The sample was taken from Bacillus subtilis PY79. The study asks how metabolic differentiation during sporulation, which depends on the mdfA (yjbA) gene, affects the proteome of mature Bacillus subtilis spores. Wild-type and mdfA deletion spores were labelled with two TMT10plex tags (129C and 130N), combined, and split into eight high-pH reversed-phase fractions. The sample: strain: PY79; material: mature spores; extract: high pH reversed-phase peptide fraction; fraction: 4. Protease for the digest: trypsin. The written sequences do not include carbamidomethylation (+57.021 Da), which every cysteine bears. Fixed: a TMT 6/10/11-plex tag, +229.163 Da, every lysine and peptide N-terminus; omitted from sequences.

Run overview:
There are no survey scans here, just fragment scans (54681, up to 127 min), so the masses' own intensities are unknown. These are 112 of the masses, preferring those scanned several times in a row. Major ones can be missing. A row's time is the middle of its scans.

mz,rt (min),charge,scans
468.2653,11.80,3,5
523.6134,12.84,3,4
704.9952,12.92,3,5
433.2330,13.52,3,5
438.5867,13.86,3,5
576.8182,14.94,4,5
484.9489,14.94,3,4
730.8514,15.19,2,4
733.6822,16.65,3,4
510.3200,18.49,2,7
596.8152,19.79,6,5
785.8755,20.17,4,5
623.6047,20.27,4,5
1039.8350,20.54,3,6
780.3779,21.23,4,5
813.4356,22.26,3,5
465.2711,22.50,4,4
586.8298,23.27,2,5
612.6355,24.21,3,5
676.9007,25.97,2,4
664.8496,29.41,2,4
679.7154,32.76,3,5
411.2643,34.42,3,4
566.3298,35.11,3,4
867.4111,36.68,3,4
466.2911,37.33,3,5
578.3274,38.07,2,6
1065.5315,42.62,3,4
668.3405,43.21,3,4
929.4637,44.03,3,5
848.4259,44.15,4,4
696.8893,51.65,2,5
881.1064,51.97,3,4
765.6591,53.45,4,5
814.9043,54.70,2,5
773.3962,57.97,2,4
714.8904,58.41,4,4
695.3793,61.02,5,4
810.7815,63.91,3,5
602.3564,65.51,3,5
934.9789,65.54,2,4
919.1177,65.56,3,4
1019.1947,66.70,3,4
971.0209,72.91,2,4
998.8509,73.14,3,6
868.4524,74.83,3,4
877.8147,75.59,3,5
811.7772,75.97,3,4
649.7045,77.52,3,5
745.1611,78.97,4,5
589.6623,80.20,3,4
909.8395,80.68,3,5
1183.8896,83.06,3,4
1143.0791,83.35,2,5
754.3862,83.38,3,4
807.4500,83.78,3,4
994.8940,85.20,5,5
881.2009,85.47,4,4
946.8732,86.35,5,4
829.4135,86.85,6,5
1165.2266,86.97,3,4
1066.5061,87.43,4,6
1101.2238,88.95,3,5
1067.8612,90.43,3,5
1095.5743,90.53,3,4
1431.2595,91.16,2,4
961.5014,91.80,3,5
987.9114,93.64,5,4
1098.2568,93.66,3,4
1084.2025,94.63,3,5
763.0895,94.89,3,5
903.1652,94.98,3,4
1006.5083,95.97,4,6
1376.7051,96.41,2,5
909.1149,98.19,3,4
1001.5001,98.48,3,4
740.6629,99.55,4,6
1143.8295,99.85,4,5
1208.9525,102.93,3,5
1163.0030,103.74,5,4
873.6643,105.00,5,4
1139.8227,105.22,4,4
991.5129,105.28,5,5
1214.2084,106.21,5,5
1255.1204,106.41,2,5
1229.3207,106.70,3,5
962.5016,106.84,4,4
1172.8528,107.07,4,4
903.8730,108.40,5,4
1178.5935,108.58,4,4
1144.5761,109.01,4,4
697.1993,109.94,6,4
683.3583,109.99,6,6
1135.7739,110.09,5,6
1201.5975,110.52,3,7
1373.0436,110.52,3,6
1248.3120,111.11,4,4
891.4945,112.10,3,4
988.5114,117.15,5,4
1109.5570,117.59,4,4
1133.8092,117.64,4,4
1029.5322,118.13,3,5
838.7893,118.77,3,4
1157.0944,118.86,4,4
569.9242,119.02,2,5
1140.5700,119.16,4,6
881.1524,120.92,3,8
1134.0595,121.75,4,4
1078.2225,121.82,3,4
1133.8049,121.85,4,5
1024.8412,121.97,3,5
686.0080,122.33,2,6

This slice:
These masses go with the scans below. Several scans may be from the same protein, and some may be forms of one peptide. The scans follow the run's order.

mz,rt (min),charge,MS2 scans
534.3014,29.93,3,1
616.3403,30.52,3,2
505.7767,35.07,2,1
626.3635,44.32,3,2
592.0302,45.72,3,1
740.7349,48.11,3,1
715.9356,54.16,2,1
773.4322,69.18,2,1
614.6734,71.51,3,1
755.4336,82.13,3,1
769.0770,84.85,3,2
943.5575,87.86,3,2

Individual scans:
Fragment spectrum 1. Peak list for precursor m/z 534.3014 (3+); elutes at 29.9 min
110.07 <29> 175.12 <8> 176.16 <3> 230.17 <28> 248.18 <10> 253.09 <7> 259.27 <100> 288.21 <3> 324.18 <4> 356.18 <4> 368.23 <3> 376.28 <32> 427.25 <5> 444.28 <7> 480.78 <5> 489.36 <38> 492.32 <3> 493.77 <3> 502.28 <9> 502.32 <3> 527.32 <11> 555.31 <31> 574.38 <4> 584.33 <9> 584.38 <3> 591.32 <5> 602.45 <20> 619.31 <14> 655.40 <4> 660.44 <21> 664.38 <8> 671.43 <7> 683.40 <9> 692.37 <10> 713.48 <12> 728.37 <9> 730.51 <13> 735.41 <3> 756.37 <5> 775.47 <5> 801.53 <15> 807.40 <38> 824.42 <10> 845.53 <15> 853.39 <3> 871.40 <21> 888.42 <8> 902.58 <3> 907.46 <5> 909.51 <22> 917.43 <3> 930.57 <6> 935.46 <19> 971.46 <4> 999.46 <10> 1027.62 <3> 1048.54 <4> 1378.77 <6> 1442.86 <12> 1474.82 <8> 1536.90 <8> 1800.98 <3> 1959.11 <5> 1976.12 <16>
Peptide call: GM[Oxidation]GQHDQLLK (confidence 99%)
Protein: Rifampicin phosphotransferase (rph, O34309)
Assignments: y1 at 376.28, y2 at 489.36, y3 at 602.45, y4 at 730.51, y5 at 845.53, b4 at 619.31, b5 at 756.37, b6 at 871.40, b7 at 999.46, y4-NH3 at 713.48, b3-CH4SO at 427.25, b4-CH4SO at 555.31, b5-CH4SO at 692.37, b6-CH4SO at 807.40, b6-H2O at 853.39, b7-CH4SO at 935.46, b8-CH4SO at 1048.54, a4 at 591.32, a5 at 728.37, a7 at 971.46, immonium H at 110.07, cleaved tag at 230.17

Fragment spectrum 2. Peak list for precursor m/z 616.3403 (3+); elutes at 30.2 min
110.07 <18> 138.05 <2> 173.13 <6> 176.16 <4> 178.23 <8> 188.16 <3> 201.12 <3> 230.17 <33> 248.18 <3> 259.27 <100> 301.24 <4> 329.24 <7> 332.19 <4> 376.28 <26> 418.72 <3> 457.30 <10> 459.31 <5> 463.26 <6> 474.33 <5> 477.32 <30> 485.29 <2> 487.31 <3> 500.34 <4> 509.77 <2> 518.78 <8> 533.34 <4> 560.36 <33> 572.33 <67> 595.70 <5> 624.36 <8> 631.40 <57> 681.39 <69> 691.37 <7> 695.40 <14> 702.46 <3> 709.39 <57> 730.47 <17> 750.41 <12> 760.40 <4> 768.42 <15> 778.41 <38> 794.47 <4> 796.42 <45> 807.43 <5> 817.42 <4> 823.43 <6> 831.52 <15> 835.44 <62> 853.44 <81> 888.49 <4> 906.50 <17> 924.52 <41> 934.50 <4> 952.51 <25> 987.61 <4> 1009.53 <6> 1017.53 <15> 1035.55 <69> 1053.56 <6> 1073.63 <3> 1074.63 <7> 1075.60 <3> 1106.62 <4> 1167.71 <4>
Peptide call: VQN[Deamidated]HSGVTVAM[Oxidation]TK (confidence 99%)
Protein: Serine-protein kinase RsbW (rsbW, P17904)
Assignments: y1 at 376.28, y2 at 477.32, y3 at 624.36, y4 at 695.40, y5 at 794.47, b1 at 329.24, b2 at 457.30, b3 at 572.33, b4 at 709.39, b5 at 796.42, b6 at 853.44, b7 at 952.51, b8 at 1053.56, y2-H2O at 459.31, y3-CH4SO at 560.36, y4-CH4SO at 631.40, y5-CH4SO at 730.47, y6-CH4SO at 831.52, y8-CH4SO at 987.61, b4-H2O at 691.37, b5-H2O at 778.41, b6-H2O at 835.44, b7-H2O at 934.50, b8-H2O at 1035.55, a1 at 301.24, a4 at 681.39, a5 at 768.42, a7 at 924.52, int. VT-CO at 173.13, int. VT at 201.12, immonium H at 110.07, cleaved tag at 230.17

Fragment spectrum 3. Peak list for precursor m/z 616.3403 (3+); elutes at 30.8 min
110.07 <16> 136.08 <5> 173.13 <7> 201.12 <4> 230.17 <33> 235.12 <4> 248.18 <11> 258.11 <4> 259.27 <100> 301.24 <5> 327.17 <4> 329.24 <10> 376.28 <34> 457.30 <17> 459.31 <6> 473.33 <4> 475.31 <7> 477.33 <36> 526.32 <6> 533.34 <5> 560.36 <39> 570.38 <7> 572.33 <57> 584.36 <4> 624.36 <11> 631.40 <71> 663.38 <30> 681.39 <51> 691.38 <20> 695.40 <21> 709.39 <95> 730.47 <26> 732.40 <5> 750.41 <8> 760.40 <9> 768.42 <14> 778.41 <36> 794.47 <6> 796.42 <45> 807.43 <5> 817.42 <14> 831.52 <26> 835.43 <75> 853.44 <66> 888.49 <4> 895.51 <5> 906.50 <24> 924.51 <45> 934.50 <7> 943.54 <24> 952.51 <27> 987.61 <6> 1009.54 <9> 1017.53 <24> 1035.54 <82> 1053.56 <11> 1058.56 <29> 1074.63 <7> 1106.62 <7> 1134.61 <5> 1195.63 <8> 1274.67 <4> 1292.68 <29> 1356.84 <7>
Same precursor as scan 2. Shared peaks include that scan's b6, b7, b8, y1, y2, y3, y4 and y5.
Peptide call: VQN[Deamidated]HSGVTVAM[Oxidation]TK (confidence 99%)
Protein: Serine-protein kinase RsbW (rsbW, P17904)
Assignments: y1 at 376.28, y2 at 477.33, y3 at 624.36, y4 at 695.40, y5 at 794.47, y6 at 895.51, b1 at 329.24, b2 at 457.30, b3 at 572.33, b4 at 709.39, b5 at 796.42, b6 at 853.44, b7 at 952.51, b8 at 1053.56, y2-H2O at 459.31, y3-CH4SO at 560.36, y4-CH4SO at 631.40, y5-CH4SO at 730.47, y6-CH4SO at 831.52, y8-CH4SO at 987.61, b4-H2O at 691.38, b5-H2O at 778.41, b6-H2O at 835.43, b7-H2O at 934.50, b8-H2O at 1035.54, b9-H2O at 1134.61, a1 at 301.24, a4 at 681.39, a5 at 768.42, a7 at 924.51, int. VT-CO at 173.13, int. VT at 201.12, immonium H at 110.07, cleaved tag at 230.17

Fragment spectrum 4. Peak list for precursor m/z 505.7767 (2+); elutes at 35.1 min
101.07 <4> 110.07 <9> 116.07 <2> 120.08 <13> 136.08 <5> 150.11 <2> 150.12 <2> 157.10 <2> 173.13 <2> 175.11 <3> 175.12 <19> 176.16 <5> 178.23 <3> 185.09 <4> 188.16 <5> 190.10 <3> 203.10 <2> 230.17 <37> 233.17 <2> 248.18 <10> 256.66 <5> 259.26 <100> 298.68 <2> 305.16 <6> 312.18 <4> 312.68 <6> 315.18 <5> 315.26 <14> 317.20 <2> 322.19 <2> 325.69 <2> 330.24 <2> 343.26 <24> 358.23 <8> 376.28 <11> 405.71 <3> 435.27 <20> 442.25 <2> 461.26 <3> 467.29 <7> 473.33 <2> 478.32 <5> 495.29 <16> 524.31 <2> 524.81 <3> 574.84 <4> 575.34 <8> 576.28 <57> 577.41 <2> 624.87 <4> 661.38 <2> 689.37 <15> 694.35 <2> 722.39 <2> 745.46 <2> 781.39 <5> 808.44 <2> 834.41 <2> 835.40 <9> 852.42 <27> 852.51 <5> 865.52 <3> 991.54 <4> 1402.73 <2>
Peptide call: SGSDLFR (confidence 99%)
Protein: Rifampicin phosphotransferase (rph, O34309)
Assignments: y1 at 175.12, y2 at 322.19, y3 at 435.27, y6 at 694.35, b1 at 317.20, b3 at 461.26, b4 at 576.28, b5 at 689.37, y2-NH3 at 305.16, a5 at 661.38, immonium F at 120.08, cleaved tag at 230.17

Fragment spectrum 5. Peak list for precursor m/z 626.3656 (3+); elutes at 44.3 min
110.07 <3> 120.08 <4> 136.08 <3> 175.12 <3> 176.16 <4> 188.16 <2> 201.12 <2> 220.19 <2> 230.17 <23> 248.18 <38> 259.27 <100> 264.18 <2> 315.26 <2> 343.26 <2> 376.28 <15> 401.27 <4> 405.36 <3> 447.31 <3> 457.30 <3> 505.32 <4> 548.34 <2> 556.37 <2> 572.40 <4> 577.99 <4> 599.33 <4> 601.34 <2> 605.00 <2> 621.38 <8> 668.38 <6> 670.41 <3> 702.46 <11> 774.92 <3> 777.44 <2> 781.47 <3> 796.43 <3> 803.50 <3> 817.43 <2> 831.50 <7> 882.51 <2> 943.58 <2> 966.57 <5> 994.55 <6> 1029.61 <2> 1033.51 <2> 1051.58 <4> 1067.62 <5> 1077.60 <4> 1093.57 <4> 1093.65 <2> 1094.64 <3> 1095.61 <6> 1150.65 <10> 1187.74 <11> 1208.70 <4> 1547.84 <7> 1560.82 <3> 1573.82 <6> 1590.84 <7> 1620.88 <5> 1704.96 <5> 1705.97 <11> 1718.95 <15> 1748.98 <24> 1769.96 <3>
Peptide call: KDEYTLYEK as its M+1 isotope (confidence 99%)
Protein: Rifampicin phosphotransferase (rph, O34309)
Assignments: y1 at 376.28, y2 at 505.32, y3 at 668.38, y4 at 781.47, y5 at 882.51, b2 at 702.46, b3 at 831.50, b5 at 1095.61, b6 at 1208.70, b5-H2O at 1077.60, a3 at 803.50, a5 at 1067.62, immonium Y at 136.08, cleaved tag at 230.17

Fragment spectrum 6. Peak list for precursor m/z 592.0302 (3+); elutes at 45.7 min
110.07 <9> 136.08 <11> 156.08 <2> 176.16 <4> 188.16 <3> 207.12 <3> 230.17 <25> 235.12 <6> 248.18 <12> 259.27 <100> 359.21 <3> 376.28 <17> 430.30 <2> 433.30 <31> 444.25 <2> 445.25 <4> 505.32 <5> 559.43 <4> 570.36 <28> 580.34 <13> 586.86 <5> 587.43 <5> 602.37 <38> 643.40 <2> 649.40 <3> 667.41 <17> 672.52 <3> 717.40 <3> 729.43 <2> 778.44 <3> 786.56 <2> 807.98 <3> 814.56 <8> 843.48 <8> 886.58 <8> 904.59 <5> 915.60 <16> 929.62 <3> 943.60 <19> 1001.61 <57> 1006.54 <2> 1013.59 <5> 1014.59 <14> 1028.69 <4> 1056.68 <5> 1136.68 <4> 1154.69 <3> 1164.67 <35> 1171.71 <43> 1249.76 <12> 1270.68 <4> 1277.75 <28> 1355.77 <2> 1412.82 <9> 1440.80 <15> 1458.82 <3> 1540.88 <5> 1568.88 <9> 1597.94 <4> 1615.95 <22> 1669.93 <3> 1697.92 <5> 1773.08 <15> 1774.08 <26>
Peptide call: KLNELDPEK as its M+1 isotope (confidence 90%)
Assignments: y1 at 376.28, y2 at 505.32, y3 at 602.37, y4 at 717.40, b1 at 587.43, b3 at 814.56, b4 at 943.60, b5 at 1056.68, b6 at 1171.71, b6-NH3 at 1154.69, a1 at 559.43, a2 at 672.52, a3 at 786.56, a4 at 915.60, a5 at 1028.69, p at 1773.08, cleaved tag at 230.17, p isotope at 1774.08
Likely co-fragmented peptide: EGLKDYLYQEPHGK (4+, m/z 591.83): y2 at 433.30, y3 at 570.36, y4 at 667.41, b4 at 886.58, b5 at 1001.61, b6 at 1164.67, b7 at 1277.75, b9 at 1568.88, b10 at 1697.92

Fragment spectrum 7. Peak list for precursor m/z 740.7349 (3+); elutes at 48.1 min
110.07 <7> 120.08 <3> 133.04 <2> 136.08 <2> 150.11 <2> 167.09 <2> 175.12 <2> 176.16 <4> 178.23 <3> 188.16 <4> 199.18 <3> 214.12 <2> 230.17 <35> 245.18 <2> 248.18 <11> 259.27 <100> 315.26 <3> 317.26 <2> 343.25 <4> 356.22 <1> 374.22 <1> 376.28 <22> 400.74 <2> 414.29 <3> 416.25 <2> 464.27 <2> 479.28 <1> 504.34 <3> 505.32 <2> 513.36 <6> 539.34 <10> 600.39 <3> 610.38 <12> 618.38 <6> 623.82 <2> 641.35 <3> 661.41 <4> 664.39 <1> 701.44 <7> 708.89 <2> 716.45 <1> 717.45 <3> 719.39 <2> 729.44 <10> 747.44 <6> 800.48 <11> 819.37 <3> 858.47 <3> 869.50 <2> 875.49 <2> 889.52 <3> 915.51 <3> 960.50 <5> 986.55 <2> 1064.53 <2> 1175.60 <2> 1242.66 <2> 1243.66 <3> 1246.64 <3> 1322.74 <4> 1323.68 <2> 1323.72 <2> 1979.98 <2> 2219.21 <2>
Peptide call: IAVSEACTNAVQHAYK (confidence 99%)
Protein: Serine-protein kinase RsbW (rsbW, P17904)
Assignments: y1 at 376.28, y2 at 539.34, y3 at 610.38, y4 at 747.44, y4++ at 374.22, y5 at 875.49, b1 at 343.25, b2 at 414.29, b3 at 513.36, b4 at 600.39, b5 at 729.44, b6 at 800.48, b7 at 960.50, b9 at 1175.60, b10 at 1246.64, y5-NH3 at 858.47, y9-NH3 at 1243.66, a1 at 315.26, a5 at 701.44, immonium H at 110.07, immonium C(cam) at 133.04, immonium Y at 136.08, cleaved tag at 230.17

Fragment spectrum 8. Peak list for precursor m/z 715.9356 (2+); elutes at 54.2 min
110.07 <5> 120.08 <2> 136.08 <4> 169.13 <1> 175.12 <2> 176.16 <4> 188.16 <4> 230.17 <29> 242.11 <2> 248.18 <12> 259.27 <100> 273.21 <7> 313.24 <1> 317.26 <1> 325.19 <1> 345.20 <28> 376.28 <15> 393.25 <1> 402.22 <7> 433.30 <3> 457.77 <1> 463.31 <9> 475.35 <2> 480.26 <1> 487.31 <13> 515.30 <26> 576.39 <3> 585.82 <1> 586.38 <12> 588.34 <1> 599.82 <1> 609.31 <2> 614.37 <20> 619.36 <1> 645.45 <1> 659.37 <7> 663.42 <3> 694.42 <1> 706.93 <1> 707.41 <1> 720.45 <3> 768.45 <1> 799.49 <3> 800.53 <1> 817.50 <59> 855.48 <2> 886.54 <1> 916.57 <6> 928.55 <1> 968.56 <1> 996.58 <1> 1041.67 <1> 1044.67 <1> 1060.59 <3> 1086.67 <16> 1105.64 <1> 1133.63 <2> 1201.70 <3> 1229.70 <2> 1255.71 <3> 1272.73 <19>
Peptide call: DGLVPGSLSK (confidence 99%)
Protein: Branched-chain amino acid permease BcaP (bcaP, O07576)
Assignments: y1 at 376.28, y2 at 463.31, y3 at 576.39, y4 at 663.42, y5 at 720.45, y6 at 817.50, y7 at 916.57, y9 at 1086.67, b1 at 345.20, b2 at 402.22, b3 at 515.30, b4 at 614.37, b6 at 768.45, b7 at 855.48, b8 at 968.56, y6-H2O at 799.49, a3 at 487.31, a4 at 586.38, p-H2O++ at 706.93, int. PGS at 242.11, cleaved tag at 230.17

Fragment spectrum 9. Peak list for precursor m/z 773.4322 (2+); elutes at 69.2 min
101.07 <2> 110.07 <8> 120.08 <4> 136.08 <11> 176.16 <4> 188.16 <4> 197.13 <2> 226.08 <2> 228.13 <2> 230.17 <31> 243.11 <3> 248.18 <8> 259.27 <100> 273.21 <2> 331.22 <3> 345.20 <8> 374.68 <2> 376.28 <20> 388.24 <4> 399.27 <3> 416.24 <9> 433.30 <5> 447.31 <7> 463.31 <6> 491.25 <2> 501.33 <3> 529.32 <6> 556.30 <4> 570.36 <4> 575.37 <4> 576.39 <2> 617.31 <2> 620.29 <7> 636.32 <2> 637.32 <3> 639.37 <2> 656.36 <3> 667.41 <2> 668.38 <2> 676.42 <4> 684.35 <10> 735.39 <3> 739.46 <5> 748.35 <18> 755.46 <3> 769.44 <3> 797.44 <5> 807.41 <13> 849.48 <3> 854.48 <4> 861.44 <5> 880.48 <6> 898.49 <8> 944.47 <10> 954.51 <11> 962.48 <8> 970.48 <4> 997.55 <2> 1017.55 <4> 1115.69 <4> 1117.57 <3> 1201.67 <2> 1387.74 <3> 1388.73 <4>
Peptide call: DAIYDYLSK (confidence 99%)
Protein: Rifampicin phosphotransferase (rph, O34309)
Assignments: y1 at 376.28, y2 at 463.31, y3 at 576.39, y4 at 739.46, y5 at 854.48, y6 at 1017.55, y8 at 1201.67, b1 at 345.20, b2 at 416.24, b3 at 529.32, b5 at 807.41, b6 at 970.48, a2 at 388.24, a3 at 501.33, immonium Y at 136.08, cleaved tag at 230.17

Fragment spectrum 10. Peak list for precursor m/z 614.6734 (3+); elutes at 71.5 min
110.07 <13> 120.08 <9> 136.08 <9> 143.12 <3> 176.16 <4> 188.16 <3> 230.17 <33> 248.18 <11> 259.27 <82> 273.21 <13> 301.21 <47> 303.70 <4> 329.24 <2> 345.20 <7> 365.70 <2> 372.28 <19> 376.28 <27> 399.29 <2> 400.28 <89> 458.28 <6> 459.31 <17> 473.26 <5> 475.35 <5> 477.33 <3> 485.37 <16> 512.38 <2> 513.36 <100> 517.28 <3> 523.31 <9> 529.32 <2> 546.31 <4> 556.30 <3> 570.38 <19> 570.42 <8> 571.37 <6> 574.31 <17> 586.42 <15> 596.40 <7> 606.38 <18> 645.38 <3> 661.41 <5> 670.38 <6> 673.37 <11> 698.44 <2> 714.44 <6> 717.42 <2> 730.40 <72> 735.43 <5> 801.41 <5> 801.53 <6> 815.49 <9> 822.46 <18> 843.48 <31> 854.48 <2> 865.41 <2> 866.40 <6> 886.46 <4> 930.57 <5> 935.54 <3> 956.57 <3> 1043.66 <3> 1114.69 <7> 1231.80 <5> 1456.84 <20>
Peptide call: DQTVGIISEFM[Oxidation]K (confidence 99%)
Protein: L-Ala--D-Glu endopeptidase (lytH, O32130)
Assignments: y1 at 376.28, y2 at 523.31, y3 at 670.38, y5 at 886.46, b1 at 345.20, b2 at 473.26, b3 at 574.31, b4 at 673.37, b5 at 730.40, b6 at 843.48, b7 at 956.57, y2-CH4SO at 459.31, y3-CH4SO at 606.38, y4-CH4SO at 735.43, y5-CH4SO at 822.46, y6-CH4SO at 935.54, b3-H2O at 556.30, a3 at 546.31, a4 at 645.38, a6 at 815.49, immonium F at 120.08, cleaved tag at 230.17

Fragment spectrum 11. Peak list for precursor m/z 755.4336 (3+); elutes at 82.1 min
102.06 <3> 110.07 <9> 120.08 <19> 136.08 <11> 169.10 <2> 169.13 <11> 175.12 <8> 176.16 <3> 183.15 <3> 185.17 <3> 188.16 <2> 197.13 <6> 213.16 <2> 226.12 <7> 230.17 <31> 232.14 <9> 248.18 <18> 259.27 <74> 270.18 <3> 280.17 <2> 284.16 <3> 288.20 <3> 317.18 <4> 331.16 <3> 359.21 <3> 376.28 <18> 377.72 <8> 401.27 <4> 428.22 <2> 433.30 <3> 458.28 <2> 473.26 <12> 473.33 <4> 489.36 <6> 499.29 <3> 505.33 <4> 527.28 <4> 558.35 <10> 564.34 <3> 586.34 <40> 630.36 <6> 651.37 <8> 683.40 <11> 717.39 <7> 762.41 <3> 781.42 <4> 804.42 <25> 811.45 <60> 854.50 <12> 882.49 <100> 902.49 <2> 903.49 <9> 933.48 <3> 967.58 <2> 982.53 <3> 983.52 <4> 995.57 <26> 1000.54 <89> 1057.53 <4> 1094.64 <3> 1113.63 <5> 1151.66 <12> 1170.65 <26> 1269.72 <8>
Peptide call: ENLPAGAIVGLPVSSGVIEGR (confidence 99%)
Protein: Rifampicin phosphotransferase (rph, O34309)
Assignments: y1 at 175.12, y2 at 232.14, y6 at 630.36, y7 at 717.39, y8 at 804.42, y9 at 903.49, y10 at 1000.54, y11 at 1113.63, y12 at 1170.65, y13 at 1269.72, b1 at 359.21, b2 at 473.26, b3 at 586.34, b4 at 683.40, b6 at 811.45, b7 at 882.49, b8 at 995.57, b9 at 1094.64, b10 at 1151.66, y10-H2O at 982.53, y10-NH3 at 983.52, a3 at 558.35, a7 at 854.50, a8 at 967.58, int. PA at 169.10, int. PV-CO at 169.13, int. IV-CO at 185.17, int. PV at 197.13, int. IV at 213.16, int. PAG at 226.12, int. IVG at 270.18, int. PVS at 284.16, int. VSSG at 331.16, int. PVSSG at 428.22, int. PVSSGV at 527.28, immonium E at 102.06, cleaved tag at 230.17

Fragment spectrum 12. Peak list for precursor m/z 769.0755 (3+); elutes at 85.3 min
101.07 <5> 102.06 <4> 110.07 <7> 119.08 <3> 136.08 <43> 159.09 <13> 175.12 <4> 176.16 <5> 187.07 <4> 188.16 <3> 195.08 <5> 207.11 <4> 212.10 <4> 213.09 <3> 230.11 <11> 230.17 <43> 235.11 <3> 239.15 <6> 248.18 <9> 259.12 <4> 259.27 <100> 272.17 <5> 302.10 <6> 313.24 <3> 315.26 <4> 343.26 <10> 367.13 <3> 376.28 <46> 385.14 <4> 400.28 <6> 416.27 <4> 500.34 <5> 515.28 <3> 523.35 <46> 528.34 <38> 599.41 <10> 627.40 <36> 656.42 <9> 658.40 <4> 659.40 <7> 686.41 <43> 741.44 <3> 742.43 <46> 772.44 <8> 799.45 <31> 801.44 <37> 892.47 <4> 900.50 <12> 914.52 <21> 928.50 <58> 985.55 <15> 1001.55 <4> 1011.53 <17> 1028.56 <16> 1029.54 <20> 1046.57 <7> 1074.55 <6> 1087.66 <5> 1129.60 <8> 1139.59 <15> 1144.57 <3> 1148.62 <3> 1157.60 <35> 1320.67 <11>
Peptide call: unidentified

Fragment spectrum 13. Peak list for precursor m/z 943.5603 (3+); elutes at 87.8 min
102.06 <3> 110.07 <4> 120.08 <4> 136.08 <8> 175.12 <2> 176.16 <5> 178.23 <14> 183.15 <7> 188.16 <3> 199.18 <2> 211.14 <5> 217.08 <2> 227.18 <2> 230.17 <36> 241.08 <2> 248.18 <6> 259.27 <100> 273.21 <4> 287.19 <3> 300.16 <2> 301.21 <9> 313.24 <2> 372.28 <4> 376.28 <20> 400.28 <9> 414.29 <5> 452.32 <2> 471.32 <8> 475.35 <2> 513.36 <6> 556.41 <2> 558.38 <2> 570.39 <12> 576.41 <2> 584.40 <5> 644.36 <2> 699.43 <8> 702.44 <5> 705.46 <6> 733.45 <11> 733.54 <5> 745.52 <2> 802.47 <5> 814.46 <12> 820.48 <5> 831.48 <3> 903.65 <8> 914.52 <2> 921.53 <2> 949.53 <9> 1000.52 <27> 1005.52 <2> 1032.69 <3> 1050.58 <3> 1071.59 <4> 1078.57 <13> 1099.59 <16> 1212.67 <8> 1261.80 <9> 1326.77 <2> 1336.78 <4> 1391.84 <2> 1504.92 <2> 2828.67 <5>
Peptide call: ALGIDDEGVLLLETQEGIKK (confidence 99%)
Protein: biotin--[biotin carboxyl-carrier protein] ligase (birA, A3F326)
Assignments: y1 at 376.28, y2 at 733.54, y4 at 903.65, y4++ at 452.32, y5 at 1032.69, y7 at 1261.80, b1 at 301.21, b2 at 414.29, b3 at 471.32, b4 at 584.40, b5 at 699.43, b6 at 814.46, b8 at 1000.52, b9 at 1099.59, b10 at 1212.67, a1 at 273.21, a4 at 556.41, a9 at 1071.59, p at 2828.67, int. EGI at 300.16, immonium E at 102.06, cleaved tag at 230.17

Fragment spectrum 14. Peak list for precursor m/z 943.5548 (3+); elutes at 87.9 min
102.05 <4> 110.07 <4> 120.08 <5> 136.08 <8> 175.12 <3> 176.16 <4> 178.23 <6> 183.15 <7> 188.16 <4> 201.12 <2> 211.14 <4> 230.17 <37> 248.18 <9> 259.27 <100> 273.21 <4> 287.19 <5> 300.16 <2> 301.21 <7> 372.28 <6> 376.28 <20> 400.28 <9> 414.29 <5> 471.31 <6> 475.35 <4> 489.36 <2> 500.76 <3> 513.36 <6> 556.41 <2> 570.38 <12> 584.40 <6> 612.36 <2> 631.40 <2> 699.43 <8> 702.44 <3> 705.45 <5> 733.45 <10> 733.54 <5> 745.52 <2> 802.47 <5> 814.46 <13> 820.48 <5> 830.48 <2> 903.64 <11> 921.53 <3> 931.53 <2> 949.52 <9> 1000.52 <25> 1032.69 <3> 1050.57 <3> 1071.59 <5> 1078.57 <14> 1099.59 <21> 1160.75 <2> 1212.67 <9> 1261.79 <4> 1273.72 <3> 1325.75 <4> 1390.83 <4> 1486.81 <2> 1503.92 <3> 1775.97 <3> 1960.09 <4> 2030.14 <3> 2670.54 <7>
The same precursor as scan 13 and at about the same time. Shared peaks include that scan's b8, b9, b10, y1, y2, y4, y5 and y7.
Peptide call: ALGIDDEGVLLLETQEGIKK (confidence 99%)
Protein: biotin--[biotin carboxyl-carrier protein] ligase (birA, A3F326)
Assignments: y1 at 376.28, y2 at 733.54, y4 at 903.64, y5 at 1032.69, y6 at 1160.75, y7 at 1261.79, y7++ at 631.40, y8 at 1390.83, y9 at 1503.92, b1 at 301.21, b2 at 414.29, b3 at 471.31, b4 at 584.40, b5 at 699.43, b6 at 814.46, b8 at 1000.52, b9 at 1099.59, b10 at 1212.67, b11 at 1325.75, a1 at 273.21, a4 at 556.41, a9 at 1071.59, int. EGI at 300.16, immonium E at 102.05, cleaved tag at 230.17

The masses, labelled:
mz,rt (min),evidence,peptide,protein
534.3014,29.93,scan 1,GM[Oxidation]GQHDQLLK,rph
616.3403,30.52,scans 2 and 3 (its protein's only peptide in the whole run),VQN[Deamidated]HSGVTVAM[Oxidation]TK,rsbW (rests on one peptide)
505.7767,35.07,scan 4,SGSDLFR,rph
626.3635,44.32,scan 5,KDEYTLYEK as its M+1 isotope,rph
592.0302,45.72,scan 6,KLNELDPEK as its M+1 isotope,-
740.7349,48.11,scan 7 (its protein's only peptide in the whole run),IAVSEACTNAVQHAYK,rsbW (rests on one peptide)
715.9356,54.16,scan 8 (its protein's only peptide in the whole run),DGLVPGSLSK,bcaP (rests on one peptide)
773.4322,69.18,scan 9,DAIYDYLSK,rph
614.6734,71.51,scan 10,DQTVGIISEFM[Oxidation]K,lytH
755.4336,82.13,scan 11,ENLPAGAIVGLPVSSGVIEGR,rph
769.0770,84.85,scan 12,unknown,-
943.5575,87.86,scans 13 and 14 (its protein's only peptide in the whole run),ALGIDDEGVLLLETQEGIKK,birA (rests on one peptide)

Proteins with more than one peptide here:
- Scans 1, 4, 5, 9 and 11: 5 peptides of Rifampicin phosphotransferase (rph, O34309). These scans cover residues 385-394, 459-465, 570-578, 729-737 and 758-778 of its 866 residues.
- Scans 2, 3 and 7: 2 peptides of Serine-protein kinase RsbW (rsbW, P17904). These scans cover residues 45-60 and 129-141 of its 160 residues.